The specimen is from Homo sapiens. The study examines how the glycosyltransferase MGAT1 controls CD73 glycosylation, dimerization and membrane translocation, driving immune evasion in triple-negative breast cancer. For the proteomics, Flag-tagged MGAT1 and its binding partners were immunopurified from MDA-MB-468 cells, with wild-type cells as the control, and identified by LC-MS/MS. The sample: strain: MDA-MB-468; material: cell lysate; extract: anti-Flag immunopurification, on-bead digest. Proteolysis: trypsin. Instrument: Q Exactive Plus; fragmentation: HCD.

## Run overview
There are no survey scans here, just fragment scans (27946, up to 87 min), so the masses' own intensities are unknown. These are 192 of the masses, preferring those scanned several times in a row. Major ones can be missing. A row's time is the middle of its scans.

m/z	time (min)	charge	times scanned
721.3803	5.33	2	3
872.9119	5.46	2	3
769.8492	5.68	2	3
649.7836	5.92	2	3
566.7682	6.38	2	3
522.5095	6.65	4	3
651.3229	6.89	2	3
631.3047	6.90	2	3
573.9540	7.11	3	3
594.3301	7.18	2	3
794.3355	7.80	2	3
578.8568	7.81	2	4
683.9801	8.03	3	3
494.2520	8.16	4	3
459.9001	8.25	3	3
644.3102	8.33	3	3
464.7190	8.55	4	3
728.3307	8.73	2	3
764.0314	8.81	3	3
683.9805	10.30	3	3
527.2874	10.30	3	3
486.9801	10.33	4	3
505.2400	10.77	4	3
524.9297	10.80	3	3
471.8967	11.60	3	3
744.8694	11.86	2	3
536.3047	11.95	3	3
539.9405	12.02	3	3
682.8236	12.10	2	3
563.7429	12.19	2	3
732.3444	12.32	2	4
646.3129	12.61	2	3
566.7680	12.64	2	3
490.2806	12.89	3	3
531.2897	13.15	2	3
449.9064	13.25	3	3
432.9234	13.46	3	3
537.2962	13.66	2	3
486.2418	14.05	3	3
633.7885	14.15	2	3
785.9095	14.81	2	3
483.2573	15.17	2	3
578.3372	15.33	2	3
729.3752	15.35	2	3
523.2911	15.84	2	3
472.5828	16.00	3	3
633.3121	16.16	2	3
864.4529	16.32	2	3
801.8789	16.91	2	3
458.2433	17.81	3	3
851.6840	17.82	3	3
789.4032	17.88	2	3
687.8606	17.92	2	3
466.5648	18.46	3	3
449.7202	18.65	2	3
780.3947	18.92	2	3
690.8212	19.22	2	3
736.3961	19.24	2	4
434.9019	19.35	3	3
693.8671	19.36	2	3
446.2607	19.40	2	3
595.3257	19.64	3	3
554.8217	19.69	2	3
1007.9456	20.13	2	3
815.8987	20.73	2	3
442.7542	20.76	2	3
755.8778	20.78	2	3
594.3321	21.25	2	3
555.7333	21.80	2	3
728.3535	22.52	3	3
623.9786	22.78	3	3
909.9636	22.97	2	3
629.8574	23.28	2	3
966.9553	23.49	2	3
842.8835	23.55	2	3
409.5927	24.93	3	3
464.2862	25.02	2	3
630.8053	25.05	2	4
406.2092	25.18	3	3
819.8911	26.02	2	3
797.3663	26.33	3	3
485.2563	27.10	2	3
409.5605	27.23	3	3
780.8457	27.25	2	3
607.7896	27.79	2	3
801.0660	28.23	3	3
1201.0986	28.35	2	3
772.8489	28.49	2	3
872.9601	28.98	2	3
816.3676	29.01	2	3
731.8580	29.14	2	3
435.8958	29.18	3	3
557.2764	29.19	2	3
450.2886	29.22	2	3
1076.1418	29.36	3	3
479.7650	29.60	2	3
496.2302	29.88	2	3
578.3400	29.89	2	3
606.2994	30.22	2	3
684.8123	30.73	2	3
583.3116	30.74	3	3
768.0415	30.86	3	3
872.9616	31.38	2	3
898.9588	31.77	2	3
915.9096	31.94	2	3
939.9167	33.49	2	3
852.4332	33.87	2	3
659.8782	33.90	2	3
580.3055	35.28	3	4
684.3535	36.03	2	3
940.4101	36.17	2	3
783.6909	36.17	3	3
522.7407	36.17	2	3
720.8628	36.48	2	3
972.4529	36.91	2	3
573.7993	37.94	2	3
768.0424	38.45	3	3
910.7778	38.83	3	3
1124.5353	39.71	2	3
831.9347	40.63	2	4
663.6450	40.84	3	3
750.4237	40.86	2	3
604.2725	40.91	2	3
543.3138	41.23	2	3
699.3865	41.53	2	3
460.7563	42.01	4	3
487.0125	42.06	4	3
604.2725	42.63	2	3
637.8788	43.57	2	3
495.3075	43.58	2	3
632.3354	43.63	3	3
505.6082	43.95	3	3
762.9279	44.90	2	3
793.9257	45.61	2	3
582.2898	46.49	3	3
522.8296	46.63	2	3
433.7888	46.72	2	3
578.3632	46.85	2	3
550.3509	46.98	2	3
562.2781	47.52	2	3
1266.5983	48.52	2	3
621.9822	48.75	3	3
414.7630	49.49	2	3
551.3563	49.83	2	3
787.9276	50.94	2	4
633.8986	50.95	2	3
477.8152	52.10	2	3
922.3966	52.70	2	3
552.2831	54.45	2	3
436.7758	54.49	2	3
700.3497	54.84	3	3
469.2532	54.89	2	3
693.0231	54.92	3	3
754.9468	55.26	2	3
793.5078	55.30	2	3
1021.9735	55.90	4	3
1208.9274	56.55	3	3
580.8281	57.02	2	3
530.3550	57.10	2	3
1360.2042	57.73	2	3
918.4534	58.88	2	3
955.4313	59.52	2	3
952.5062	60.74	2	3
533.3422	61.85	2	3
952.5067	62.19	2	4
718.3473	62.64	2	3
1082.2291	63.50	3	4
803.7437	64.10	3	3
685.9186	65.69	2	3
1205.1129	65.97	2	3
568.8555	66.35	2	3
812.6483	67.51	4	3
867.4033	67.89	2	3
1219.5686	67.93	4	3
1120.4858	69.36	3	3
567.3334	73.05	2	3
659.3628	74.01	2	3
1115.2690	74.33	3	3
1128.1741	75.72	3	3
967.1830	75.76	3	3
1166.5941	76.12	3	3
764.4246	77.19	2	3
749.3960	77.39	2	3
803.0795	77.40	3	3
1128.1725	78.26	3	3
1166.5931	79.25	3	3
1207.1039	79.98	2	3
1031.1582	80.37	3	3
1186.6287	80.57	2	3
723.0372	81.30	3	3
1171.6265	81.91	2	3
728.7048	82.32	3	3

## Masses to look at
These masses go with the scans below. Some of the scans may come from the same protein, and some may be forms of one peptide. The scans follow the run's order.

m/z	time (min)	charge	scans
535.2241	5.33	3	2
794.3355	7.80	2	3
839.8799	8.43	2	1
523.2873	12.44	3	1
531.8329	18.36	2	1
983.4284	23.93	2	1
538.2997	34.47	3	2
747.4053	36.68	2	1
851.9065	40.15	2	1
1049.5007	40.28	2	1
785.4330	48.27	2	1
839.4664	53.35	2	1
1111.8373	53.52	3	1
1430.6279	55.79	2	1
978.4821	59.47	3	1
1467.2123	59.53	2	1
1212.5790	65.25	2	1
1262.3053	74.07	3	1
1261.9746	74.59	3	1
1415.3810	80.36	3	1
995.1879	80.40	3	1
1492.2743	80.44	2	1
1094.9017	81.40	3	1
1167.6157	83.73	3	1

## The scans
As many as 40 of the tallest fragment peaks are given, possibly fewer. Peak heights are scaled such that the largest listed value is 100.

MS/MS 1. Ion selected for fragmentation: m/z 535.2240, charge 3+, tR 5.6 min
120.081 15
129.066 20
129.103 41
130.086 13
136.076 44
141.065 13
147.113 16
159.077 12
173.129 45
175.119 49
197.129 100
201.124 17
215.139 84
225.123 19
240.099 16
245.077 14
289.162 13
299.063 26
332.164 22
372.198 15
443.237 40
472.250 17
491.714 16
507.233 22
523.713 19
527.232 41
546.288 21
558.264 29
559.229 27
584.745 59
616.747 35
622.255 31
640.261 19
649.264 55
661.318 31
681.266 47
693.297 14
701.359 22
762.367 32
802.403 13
Assignments:
ion	m/z
y1+	175.12
b12++	584.75
y3-CH4SO+	372.20
Possible sequences:
1. KSSSTSESGDSDNM(ox)R (0.60)

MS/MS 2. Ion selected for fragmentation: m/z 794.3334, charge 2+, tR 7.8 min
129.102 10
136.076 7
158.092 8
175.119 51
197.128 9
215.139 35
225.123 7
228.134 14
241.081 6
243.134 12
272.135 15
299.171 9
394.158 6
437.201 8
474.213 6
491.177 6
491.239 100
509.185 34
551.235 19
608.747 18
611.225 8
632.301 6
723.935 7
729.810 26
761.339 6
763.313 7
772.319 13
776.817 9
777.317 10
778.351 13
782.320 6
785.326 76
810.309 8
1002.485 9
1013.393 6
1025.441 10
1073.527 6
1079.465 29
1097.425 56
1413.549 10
Assignments:
ion	m/z
y1+	175.12
y10+	1097.43
b5+	491.24
b14+	1413.55
y1-NH3+	158.09
b5-NH3+	474.21
b8-NH3+	777.32
parent-H2O++	785.33
Possible sequences:
1. KSSSTSESGDSDNMR (0.60)

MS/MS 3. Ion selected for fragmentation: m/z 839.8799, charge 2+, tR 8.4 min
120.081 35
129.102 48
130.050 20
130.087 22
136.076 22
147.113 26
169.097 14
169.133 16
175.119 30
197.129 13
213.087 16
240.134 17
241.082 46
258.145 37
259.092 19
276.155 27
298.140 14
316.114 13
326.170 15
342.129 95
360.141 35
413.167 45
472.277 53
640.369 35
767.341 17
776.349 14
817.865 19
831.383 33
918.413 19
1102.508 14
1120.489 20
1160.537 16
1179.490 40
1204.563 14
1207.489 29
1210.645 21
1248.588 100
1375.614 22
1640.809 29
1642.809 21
Assignments:
ion	m/z
y1+	147.11
y2+	276.16
y4+	472.28
y6+	640.37
b12+	1207.49
y1-H2O+	129.10
y1-NH3+	130.09
y2-H2O+	258.15
a12+	1179.49
int APA	240.13
int PAE	298.14
int PVE	326.17
Possible sequences:
1. S(ph)ETAPAETATPAPVEK (0.45)
2. SET(ph)APAETATPAPVEK (0.25)

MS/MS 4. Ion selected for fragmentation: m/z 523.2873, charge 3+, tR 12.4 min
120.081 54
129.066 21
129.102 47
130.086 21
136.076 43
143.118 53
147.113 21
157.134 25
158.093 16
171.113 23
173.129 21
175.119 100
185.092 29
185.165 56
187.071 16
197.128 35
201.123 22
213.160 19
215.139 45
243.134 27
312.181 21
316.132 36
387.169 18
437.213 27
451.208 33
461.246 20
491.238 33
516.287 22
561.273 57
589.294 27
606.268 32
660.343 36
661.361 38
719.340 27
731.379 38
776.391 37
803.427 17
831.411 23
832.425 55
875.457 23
Assignments:
ion	m/z
y1+	147.11
y6+	516.29
y1-H2O+	129.10
y1-NH3+	130.09
a2+	157.13
Possible sequences:
1. LAGASPATVAAAAAGSGPK (0.60)

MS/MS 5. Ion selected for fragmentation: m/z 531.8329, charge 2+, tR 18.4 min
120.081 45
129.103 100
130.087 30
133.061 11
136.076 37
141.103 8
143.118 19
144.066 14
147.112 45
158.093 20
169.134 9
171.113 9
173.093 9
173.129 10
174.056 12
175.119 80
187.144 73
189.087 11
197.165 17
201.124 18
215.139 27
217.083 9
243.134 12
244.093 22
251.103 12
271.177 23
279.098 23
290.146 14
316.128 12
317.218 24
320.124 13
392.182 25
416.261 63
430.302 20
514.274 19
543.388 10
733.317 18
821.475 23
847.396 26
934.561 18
Assignments:
ion	m/z
y1+	147.11
y3+	317.22
y4+	430.30
y5+	543.39
y7+	821.48
y8+	934.56
y1-H2O+	129.10
y1-NH3+	130.09
int LDY	392.18
immonium Y	136.08
Possible sequences:
1. KLDYILGLK (0.99)

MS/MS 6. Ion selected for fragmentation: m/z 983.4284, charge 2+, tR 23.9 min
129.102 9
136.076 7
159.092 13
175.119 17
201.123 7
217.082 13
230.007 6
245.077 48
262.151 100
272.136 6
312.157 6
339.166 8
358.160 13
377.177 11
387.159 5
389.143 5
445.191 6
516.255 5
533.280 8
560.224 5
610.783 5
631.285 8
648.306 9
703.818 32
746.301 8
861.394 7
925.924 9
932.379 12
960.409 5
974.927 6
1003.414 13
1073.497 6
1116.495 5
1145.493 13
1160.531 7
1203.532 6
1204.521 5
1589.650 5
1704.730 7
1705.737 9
Assignments:
ion	m/z
y1+	175.12
y2+	262.15
y3+	377.18
y4+	533.28
y5+	648.31
y11++	610.78
y12++	703.82
y15++	861.39
y16++	925.92
b2+	245.08
b3+	358.16
b4+	445.19
b5+	560.22
b6+	746.30
b11+	1203.53
b14+	1589.65
b15+	1704.73
y4-NH3+	516.26
y5-NH3+	631.29
y8-NH3+	932.38
y9-NH3+	1003.41
y10-NH3+	1116.50
a2+	217.08
parent-NH3++	974.93
int LS	201.12
int DR	272.14
int SDW	389.14
immonium W	159.09
b15+ 13C	1705.74
Possible sequences:
1. DELSDWSLAGEDDRDSR (0.99)

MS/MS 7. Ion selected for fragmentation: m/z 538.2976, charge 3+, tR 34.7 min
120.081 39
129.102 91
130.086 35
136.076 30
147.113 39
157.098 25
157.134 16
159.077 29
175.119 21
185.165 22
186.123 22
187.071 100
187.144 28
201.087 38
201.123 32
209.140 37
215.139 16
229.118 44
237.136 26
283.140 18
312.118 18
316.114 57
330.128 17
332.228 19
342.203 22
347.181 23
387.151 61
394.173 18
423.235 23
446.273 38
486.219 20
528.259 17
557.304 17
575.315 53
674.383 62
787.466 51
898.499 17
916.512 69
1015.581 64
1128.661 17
Assignments:
ion	m/z
y1+	147.11
b2+	237.14
b4+	528.26
y1-H2O+	129.10
y1-NH3+	130.09
b3-H2O+	347.18
a2+	209.14
immonium F	120.08
immonium Y	136.08
Possible sequences:
1. HVQYLDFLHTVIK (0.40)

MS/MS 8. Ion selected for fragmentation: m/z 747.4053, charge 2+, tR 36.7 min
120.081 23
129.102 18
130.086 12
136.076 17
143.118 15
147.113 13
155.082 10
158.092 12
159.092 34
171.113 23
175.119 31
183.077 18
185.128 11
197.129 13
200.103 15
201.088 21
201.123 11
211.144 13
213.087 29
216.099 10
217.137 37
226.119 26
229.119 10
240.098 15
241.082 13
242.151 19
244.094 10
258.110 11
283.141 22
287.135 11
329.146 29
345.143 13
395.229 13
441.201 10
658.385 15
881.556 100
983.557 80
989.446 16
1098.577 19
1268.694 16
Assignments:
ion	m/z
y1+	175.12
y5+	658.39
y8+	983.56
y9+	1098.58
y11+	1268.69
b2+	226.12
b3+	283.14
y1-NH3+	158.09
y2-NH3+	287.14
int DPVE	441.20
Possible sequences:
1. PQGLDPVEILQER (0.99)

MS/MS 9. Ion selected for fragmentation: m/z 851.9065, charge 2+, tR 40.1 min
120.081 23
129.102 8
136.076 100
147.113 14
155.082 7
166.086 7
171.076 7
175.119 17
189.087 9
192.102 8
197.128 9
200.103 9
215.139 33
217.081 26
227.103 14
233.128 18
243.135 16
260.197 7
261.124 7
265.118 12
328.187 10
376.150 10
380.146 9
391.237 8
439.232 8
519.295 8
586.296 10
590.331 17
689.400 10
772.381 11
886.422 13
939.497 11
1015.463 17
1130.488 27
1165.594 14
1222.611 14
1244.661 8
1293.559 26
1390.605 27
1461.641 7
Assignments:
ion	m/z
y1+	147.11
y2+	260.20
y3+	391.24
y4+	519.30
y5+	590.33
y6+	689.40
y8+	939.50
y10+	1165.59
y11+	1222.61
b2+	217.08
b3+	380.15
y1-H2O+	129.10
a2+	189.09
int GP	155.08
int AQ	200.10
int PE	227.10
int YT	265.12
immonium Y	136.08
Possible sequences:
1. TDYTGPESYVAQMIK (0.99)
Probably mixed in: ELAPYDENWFYTR [z=2] - y1+ 175.12, b2+ 243.14, y3+ 439.23, y4+ 586.30, y5+ 772.38, y6+ 886.42, y7+ 1015.46, y8+ 1130.49, y9+ 1293.56, y10+ 1390.61, y11+ 1461.64

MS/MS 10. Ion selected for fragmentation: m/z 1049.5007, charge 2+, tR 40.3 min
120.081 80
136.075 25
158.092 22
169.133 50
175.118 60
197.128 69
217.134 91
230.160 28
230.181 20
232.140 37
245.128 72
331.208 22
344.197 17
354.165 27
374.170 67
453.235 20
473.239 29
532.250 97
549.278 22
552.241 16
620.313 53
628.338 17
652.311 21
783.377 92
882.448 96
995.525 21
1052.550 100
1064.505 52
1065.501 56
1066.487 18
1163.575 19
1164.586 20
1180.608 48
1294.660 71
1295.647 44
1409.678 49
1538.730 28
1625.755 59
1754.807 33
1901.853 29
Assignments:
ion	m/z
y1+	175.12
y2+	232.14
y3+	331.21
y4+	549.28
y5+	620.31
y6+	783.38
y7+	882.45
y8+	995.53
y9+	1052.55
y10+	1180.61
y11+	1294.66
y12+	1409.68
y13+	1538.73
y14+	1625.76
y15+	1754.81
y16+	1901.85
b2+	197.13
b3+	344.20
b4+	473.24
y1-NH3+	158.09
y4-NH3+	532.25
y10-NH3+	1163.58
a2+	169.13
int PF-CO	217.13
int PF	245.13
int PFE	374.17
int VYAW(diox)	552.24
immonium F	120.08
immonium Y	136.08
y10-NH3+ 13C	1164.59
Possible sequences:
1. VPFESEDNQGIVYAW(diox)VGR (0.90)

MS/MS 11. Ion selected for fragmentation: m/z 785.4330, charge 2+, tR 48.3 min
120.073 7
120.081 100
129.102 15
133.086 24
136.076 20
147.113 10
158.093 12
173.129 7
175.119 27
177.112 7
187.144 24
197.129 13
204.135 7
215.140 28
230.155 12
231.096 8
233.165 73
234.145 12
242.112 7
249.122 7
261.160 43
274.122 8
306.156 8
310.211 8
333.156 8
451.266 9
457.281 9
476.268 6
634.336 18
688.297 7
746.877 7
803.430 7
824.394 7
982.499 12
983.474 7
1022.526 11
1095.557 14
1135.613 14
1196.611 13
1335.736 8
Assignments:
ion	m/z
y1+	147.11
y2+	234.15
y4+	476.27
y6+	634.34
y9+	982.50
y10+	1095.56
y11+	1196.61
b2+	261.16
y1-H2O+	129.10
b4-H2O+	457.28
a2+	233.17
int IT-CO	187.14
int IT-H2O	197.13
int IT	215.14
int TE	231.10
immonium F	120.08
Possible sequences:
1. FIITINSFGTELSK (0.95)

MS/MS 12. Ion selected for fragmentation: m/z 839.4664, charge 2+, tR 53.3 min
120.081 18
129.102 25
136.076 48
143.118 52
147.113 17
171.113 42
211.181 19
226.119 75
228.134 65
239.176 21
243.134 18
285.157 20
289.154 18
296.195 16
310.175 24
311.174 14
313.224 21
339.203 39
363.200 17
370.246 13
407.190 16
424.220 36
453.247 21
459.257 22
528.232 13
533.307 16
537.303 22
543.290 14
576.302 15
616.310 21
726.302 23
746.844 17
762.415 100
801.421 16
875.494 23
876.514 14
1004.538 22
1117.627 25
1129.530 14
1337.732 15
Assignments:
ion	m/z
y1+	147.11
y2+	310.18
y3+	424.22
y4+	537.30
y6+	762.42
y7+	875.49
y8+	1004.54
y9+	1117.63
b2+	171.11
b3+	228.13
y1-H2O+	129.10
y3-NH3+	407.19
b6-H2O+	543.29
a2+	143.12
int PQ	226.12
int LE	243.13
int LPQ	339.20
int PQIN	453.25
int PQINY	616.31
immonium Y	136.08
Possible sequences:
1. GLGLGYLELPQINYK (0.99)

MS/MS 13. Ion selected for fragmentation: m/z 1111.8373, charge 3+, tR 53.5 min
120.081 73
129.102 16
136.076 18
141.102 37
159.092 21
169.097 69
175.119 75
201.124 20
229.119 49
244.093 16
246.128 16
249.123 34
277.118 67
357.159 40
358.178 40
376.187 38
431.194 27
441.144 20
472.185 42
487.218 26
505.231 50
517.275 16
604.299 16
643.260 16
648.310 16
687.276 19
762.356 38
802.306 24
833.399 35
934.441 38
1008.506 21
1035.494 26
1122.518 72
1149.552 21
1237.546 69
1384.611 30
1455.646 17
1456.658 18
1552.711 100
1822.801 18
Assignments:
ion	m/z
y1+	175.12
y4+	517.28
y5+	648.31
y6+	762.36
y7+	833.40
y8+	934.44
y9+	1035.49
y10+	1122.52
y11+	1237.55
y12+	1384.61
y13+	1455.65
y14+	1552.71
b2+	277.12
b3+	376.19
b4+	505.23
b5+	604.30
b3-H2O+	358.18
b4-H2O+	487.22
a2+	249.12
int AP-CO	141.10
int AP	169.10
int VE-CO	201.12
int VE	229.12
int QD	244.09
int PMQ	357.16
int PAFD	431.19
int PMQD	472.19
immonium F	120.08
y13+ 13C	1456.66
Possible sequences:
1. EFVEVFPMQDSGADGTAPAFDSTTANMNLDR (0.90)

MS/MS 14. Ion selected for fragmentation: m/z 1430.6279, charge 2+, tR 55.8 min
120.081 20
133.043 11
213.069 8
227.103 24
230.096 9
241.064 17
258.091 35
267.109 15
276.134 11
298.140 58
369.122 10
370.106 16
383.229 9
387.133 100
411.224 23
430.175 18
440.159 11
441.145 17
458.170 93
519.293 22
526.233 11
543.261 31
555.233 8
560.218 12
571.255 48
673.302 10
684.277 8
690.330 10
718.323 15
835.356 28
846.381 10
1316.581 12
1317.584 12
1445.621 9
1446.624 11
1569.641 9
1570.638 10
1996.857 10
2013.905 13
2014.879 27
Assignments:
ion	m/z
y17+	2014.88
b2+	258.09
b3+	387.13
b4+	458.17
b5+	571.26
b6+	718.32
b7+	846.38
y17-H2O+	1996.86
b3-H2O+	369.12
b4-H2O+	440.16
a1+	133.04
a2+	230.10
a4+	430.18
a5+	543.26
a6+	690.33
int PE	227.10
int FQ	276.13
int PEA	298.14
int PEAL	411.22
immonium F	120.08
Possible sequences:
1. C(cam)PEALFQPC(cam)FLGM(ox)ESC(cam)GIHKTTFN (0.90)

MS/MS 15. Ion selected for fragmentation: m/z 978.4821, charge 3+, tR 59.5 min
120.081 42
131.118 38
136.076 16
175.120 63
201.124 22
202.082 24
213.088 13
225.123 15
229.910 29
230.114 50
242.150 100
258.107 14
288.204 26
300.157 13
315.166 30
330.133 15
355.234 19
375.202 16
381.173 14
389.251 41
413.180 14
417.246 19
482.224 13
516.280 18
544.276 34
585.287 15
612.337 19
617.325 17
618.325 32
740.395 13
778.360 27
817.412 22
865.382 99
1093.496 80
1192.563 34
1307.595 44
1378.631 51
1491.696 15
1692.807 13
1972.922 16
Assignments:
ion	m/z
y1+	175.12
y3+	389.25
y5+	618.33
y6+	778.36
y7+	865.38
y9+	1093.50
y10+	1192.56
y11+	1307.60
y12+	1378.63
y13+	1491.70
y15+	1692.81
b2+	230.11
b5+	544.28
y6-NH3++	381.17
b2-NH3+	213.09
b4-H2O+	413.18
a5+	516.28
int SL	201.12
int SN	202.08
int LEG	300.16
int SNL	315.17
int DVD	330.13
int PTSLEG	585.29
Possible sequences:
1. TQSNLPTSLEGLSNLADVDLSC(cam)NDLTR (0.99)

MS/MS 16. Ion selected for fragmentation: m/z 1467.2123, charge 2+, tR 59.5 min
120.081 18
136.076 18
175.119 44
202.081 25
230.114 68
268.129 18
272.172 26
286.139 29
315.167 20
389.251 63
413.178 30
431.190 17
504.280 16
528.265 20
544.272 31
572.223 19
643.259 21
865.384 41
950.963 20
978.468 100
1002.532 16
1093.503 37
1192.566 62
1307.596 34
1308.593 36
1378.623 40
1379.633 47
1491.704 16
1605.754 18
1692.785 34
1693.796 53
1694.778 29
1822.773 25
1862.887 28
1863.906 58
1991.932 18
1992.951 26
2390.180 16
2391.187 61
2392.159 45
Same neutral mass as scan 15, in a different charge state and at about the same time. Recurring here: scan 15's y3+, y7+, y9+, y10+, y11+, y12+, y13+ and y15+.
Assignments:
ion	m/z
y1+	175.12
y3+	389.25
y4+	504.28
y7+	865.38
y8+	978.47
y9+	1093.50
y10+	1192.57
y11+	1307.60
y12+	1378.62
y13+	1491.70
y14+	1605.75
y15+	1692.79
y17+	1862.89
y18+	1991.93
b2+	230.11
b4+	431.19
b5+	544.27
b4-H2O+	413.18
int SN	202.08
int PTS-H2O	268.13
int PTS	286.14
int SNL	315.17
int PTSLE	528.27
y11+ 13C	1308.59
y12+ 13C	1379.63
y15+ 13C	1693.80
y18+ 13C	1992.95
Possible sequences:
1. TQSNLPTSLEGLSNLADVDLSC(cam)NDLTR (0.99)

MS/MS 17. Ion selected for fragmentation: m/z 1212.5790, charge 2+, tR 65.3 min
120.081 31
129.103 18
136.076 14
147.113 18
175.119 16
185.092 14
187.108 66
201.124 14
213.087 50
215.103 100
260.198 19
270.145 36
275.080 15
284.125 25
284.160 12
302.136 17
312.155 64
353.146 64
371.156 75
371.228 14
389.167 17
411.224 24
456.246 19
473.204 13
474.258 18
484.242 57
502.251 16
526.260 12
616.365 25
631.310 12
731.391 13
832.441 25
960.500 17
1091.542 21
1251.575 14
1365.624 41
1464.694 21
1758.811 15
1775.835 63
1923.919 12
Assignments:
ion	m/z
y1+	147.11
y2+	260.20
y5+	616.37
y6+	731.39
y7+	832.44
y8+	960.50
y9+	1091.54
y10+	1251.58
y11+	1365.62
y12+	1464.69
y15+	1775.84
b2+	215.10
b3+	302.14
b4+	389.17
b5+	502.25
y1-H2O+	129.10
y3-H2O+	371.23
y15-NH3+	1758.81
b3-H2O+	284.13
b4-H2O+	371.16
b5-H2O+	484.24
b6-H2O+	631.31
a2+	187.11
a5+	474.26
int PD-CO	185.09
int SL	201.12
int PD	213.09
int NC(cam)	275.08
int PDV	312.16
int PDVV	411.22
immonium F	120.08
Possible sequences:
1. DVSSLFPDVVNC(cam)MQTDNLELK (0.99)

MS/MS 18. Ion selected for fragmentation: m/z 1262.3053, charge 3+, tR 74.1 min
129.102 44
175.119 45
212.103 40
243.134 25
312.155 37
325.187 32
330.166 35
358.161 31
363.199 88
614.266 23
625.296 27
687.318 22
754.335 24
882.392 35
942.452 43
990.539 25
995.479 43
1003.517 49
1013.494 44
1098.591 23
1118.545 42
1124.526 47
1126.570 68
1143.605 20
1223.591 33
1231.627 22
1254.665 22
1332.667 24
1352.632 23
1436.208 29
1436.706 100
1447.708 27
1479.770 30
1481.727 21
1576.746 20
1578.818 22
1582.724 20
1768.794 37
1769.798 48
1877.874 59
Assignments:
ion	m/z
y1+	175.12
y3+	363.20
y5+	625.30
y6+	754.34
y7+	882.39
y8+	995.48
y9+	1124.53
y10+	1223.59
y11+	1352.63
y13+	1582.72
y15+	1768.79
y25++	1436.21
b3+	330.17
b6+	687.32
b13+	1479.77
b14+	1578.82
b3-H2O+	312.16
b21-NH3++	1143.61
int PN	212.10
int EL	243.13
int PNI	325.19
int LED	358.16
y25++ 13C	1436.71
y15+ 13C	1769.80
Possible sequences:
1. LSELEDLLPSRPEVPNIIGETEEVELQEFDSTR picked at isotope +1 (0.85)

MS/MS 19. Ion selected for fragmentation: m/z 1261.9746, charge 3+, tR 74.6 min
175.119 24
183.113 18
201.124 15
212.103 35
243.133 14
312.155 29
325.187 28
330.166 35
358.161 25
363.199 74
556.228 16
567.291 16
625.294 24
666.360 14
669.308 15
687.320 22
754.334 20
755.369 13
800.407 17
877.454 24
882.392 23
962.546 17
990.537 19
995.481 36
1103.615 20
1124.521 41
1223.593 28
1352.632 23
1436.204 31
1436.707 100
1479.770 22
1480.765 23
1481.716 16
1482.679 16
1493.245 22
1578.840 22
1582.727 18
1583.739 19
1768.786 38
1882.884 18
Assignments:
ion	m/z
y1+	175.12
y3+	363.20
y5+	625.29
y6+	754.33
y7+	882.39
y8+	995.48
y9+	1124.52
y10+	1223.59
y11+	1352.63
y13+	1582.73
y15+	1768.79
y25++	1436.20
b2+	201.12
b3+	330.17
b6+	687.32
b7+	800.41
b13+	1479.77
b14+	1578.84
b2-H2O+	183.11
b3-H2O+	312.16
b6-H2O+	669.31
int PN	212.10
int EL	243.13
int PNI	325.19
int LED	358.16
int PSRPE	567.29
int PSRPEV	666.36
y25++ 13C	1436.71
b13+ 13C	1480.77
y13+ 13C	1583.74
Possible sequences:
1. LSELEDLLPSRPEVPNIIGETEEVELQEFDSTR (0.99)

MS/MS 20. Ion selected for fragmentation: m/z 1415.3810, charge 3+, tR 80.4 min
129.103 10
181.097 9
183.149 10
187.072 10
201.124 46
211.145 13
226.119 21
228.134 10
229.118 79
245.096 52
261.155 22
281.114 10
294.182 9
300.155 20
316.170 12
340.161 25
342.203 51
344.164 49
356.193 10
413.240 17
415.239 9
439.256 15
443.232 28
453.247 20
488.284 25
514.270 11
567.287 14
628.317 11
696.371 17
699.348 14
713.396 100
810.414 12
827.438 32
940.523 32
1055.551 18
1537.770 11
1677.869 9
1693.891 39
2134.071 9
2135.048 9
Assignments:
ion	m/z
y2+	261.16
y4+	488.28
y6+	713.40
y7+	827.44
y8+	940.52
y9+	1055.55
y15+	1693.89
y19+	2134.07
b2+	229.12
b3+	342.20
b4+	413.24
y1-H2O+	129.10
y6-NH3+	696.37
y7-NH3+	810.41
a2+	201.12
int AD	187.07
int PQ	226.12
int NL	228.13
int PM(ox)	245.10
int IAD	300.16
int NPQ	340.16
int PM(ox)V	344.16
int QNI	356.19
int PM(ox)VV	443.23
int LNPQ	453.25
int PM(ox)VVA	514.27
int PQNIN	567.29
int PM(ox)VVAN	628.32
Possible sequences:
1. DLIADSNPM(ox)VVANAVAALSEISESHPNSNLLDLNPQNINK (0.90)

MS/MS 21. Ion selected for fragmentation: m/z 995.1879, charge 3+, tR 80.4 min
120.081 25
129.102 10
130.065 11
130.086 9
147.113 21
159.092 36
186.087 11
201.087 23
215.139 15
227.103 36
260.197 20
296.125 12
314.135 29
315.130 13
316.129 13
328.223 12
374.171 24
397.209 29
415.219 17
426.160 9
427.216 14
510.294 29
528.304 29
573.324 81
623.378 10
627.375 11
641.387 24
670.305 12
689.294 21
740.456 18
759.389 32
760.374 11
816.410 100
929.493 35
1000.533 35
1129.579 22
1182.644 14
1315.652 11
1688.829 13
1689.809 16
Assignments:
ion	m/z
y1+	147.11
y2+	260.20
y5+	573.32
y7+	759.39
y8+	816.41
y9+	929.49
y10+	1000.53
y11+	1129.58
y12+	1315.65
y15+	1688.83
b2+	201.09
b4+	415.22
b5+	528.30
b6+	641.39
b7+	740.46
b11+	1182.64
y1-H2O+	129.10
y1-NH3+	130.09
b4-H2O+	397.21
b5-H2O+	510.29
b6-H2O+	623.38
int QG	186.09
int IT	215.14
int PE	227.10
int EPS-H2O	296.13
int EPS	314.14
int GQE	315.13
int WE	316.13
int ITL	328.22
int PEF	374.17
int PSEI	427.22
int PEFWE	689.29
immonium F	120.08
immonium W	159.09
Possible sequences:
1. AEITLLVQGQELPEFWEALGGEPSEIK (0.99)

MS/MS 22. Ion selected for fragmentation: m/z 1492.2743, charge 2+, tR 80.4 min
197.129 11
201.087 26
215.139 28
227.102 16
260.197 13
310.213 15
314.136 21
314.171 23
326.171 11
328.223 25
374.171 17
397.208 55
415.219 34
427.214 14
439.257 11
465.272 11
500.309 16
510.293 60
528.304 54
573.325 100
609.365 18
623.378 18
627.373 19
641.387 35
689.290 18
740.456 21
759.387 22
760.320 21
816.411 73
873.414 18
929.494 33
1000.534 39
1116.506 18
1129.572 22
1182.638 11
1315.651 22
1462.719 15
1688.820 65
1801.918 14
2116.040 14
Same neutral mass as scan 21, in a different charge state and at about the same time. Shared peaks include scan 21's y5+, y7+, y8+, y9+, y10+, y11+, y12+ and y15+.
Assignments:
ion	m/z
y2+	260.20
y5+	573.33
y7+	759.39
y8+	816.41
y9+	929.49
y10+	1000.53
y11+	1129.57
y12+	1315.65
y13+	1462.72
y15+	1688.82
y16+	1801.92
y19+	2116.04
b2+	201.09
b3+	314.17
b4+	415.22
b5+	528.30
b6+	641.39
b7+	740.46
b11+	1182.64
b4-H2O+	397.21
b5-H2O+	510.29
b6-H2O+	623.38
a5+	500.31
int IT-H2O	197.13
int IT	215.14
int PE	227.10
int ITL-H2O	310.21
int EPS	314.14
int ITL	328.22
int PEF	374.17
int PEFWE	689.29
Possible sequences:
1. AEITLLVQGQELPEFWEALGGEPSEIK (0.99)

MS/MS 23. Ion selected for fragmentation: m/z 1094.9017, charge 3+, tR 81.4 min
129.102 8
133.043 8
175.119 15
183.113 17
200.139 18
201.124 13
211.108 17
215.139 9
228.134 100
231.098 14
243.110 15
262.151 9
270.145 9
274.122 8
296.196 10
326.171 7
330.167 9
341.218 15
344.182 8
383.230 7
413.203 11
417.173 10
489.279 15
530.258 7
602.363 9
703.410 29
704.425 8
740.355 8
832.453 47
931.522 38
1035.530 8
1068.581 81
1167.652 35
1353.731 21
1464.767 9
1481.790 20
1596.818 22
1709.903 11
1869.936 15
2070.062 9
Assignments:
ion	m/z
y1+	175.12
y2+	262.15
y4+	489.28
y5+	602.36
y6+	703.41
y7+	832.45
y8+	931.52
y9+	1068.58
y10+	1167.65
y11+	1353.73
y12+	1481.79
y13+	1596.82
y14+	1709.90
y15+	1869.94
y17+	2070.06
y17++	1035.53
b2+	228.13
b3+	341.22
y12-NH3+	1464.77
b2-NH3+	211.11
b7-NH3+	740.36
a2+	200.14
int LS-H2O	183.11
int LS	201.12
int IT	215.14
int TE	231.10
int NQ	243.11
int LC(cam)	274.12
int ITE-H2O	326.17
int ELS	330.17
int ITE	344.18
int SSNQ	417.17
immonium C(cam)	133.04
Possible sequences:
1. LNLSSNQITELSLC(cam)IDQWVHVETLNLSR (0.99)

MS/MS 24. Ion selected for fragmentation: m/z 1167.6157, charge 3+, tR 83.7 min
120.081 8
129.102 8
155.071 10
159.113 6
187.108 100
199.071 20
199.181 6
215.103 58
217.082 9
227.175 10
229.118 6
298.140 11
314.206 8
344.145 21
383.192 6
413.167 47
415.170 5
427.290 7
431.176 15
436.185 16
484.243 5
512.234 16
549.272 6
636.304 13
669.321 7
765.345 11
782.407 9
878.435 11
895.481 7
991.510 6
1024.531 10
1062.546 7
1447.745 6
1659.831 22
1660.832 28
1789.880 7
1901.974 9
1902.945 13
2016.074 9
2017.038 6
Assignments:
ion	m/z
y3+	436.19
y4+	549.27
y5+	636.30
y6+	765.35
y7+	878.44
y8+	991.51
y9+	1062.55
y12+	1447.75
y14+	1659.83
y16+	1901.97
b2+	215.10
b3+	344.15
b4+	431.18
y1-H2O+	129.10
b4-H2O+	413.17
b5-H2O+	512.23
a2+	187.11
int ES-H2O	199.07
int LL-CO	199.18
int ES	217.08
int LL	227.18
int VE	229.12
int SLL	314.21
int SLLL	427.29
int PDKQEA	669.32
y14+ 13C	1660.83
Possible sequences:
1. DVESVMNSVVSLLLILEPDKQEALIESLC(cam)EK (0.90)

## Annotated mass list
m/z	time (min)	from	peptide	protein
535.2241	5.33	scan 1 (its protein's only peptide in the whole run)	KSSSTSESGDSDNM(ox)R (uncertain)	ANKRD17, if the peptide is right (rests on one peptide)
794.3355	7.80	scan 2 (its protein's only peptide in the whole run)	KSSSTSESGDSDNMR (uncertain)	ANKRD17, if the peptide is right (rests on one peptide)
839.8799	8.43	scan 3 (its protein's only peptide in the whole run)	S(ph)ETAPAETATPAPVEK (only a guess)	H1-5, if the peptide is right (rests on one peptide)
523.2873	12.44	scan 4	LAGASPATVAAAAAGSGPK (uncertain)	a variant or close relative of FLII, if the peptide is right
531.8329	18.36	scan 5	KLDYILGLK	RPS9
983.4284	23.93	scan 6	DELSDWSLAGEDDRDSR	FXR1
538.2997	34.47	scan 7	HVQYLDFLHTVIK (only a guess)	ITPR3, if the peptide is right
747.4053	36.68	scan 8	PQGLDPVEILQER	SMARCA2
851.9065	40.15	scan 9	TDYTGPESYVAQMIK	ITPR3
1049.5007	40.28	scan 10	VPFESEDNQGIVYAW(diox)VGR	FLII
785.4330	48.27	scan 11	FIITINSFGTELSK	ATP6V0D1 (or a close relative)
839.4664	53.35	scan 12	GLGLGYLELPQINYK	FLII
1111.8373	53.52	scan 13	EFVEVFPMQDSGADGTAPAFDSTTANMNLDR	ITPR3
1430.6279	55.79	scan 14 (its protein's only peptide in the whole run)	C(cam)PEALFQPC(cam)FLGM(ox)ESC(cam)GIHKTTFN	POTEKP (rests on one peptide)
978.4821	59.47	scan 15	TQSNLPTSLEGLSNLADVDLSC(cam)NDLTR	FLII
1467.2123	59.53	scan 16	TQSNLPTSLEGLSNLADVDLSC(cam)NDLTR	FLII
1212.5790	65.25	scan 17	DVSSLFPDVVNC(cam)MQTDNLELK	AP2B1
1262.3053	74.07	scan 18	LSELEDLLPSRPEVPNIIGETEEVELQEFDSTR picked at isotope +1	DNAJA2
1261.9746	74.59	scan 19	LSELEDLLPSRPEVPNIIGETEEVELQEFDSTR	DNAJA2
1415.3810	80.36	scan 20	DLIADSNPM(ox)VVANAVAALSEISESHPNSNLLDLNPQNINK	AP2B1
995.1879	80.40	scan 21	AEITLLVQGQELPEFWEALGGEPSEIK	FLII
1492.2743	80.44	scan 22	AEITLLVQGQELPEFWEALGGEPSEIK	FLII
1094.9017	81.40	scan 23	LNLSSNQITELSLC(cam)IDQWVHVETLNLSR	FLII
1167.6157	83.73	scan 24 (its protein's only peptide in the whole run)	DVESVMNSVVSLLLILEPDKQEALIESLC(cam)EK	EIF3M (rests on one peptide)

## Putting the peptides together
- Scans 9 and 13: 2 peptides of Inositol 1,4,5-trisphosphate-gated calcium channel ITPR3 (ITPR3, Q14573). These scans cover residues 997-1027 and 2581-2595 of its 2671 residues. Scan 7 may belong here too.
- Scans 10, 12, 15, 16, 21, 22 and 23: 5 peptides of Protein flightless-1 homolog (FLII, Q13045). These scans cover residues 211-237, 251-278, 688-714, 732-746 and 1090-1107 of its 1269 residues. Scan 4 may belong here too.
- Scans 17 and 20: 2 peptides of AP-2 complex subunit beta (AP2B1, P63010). These scans cover residues 46-66 and 167-206 of its 937 residues.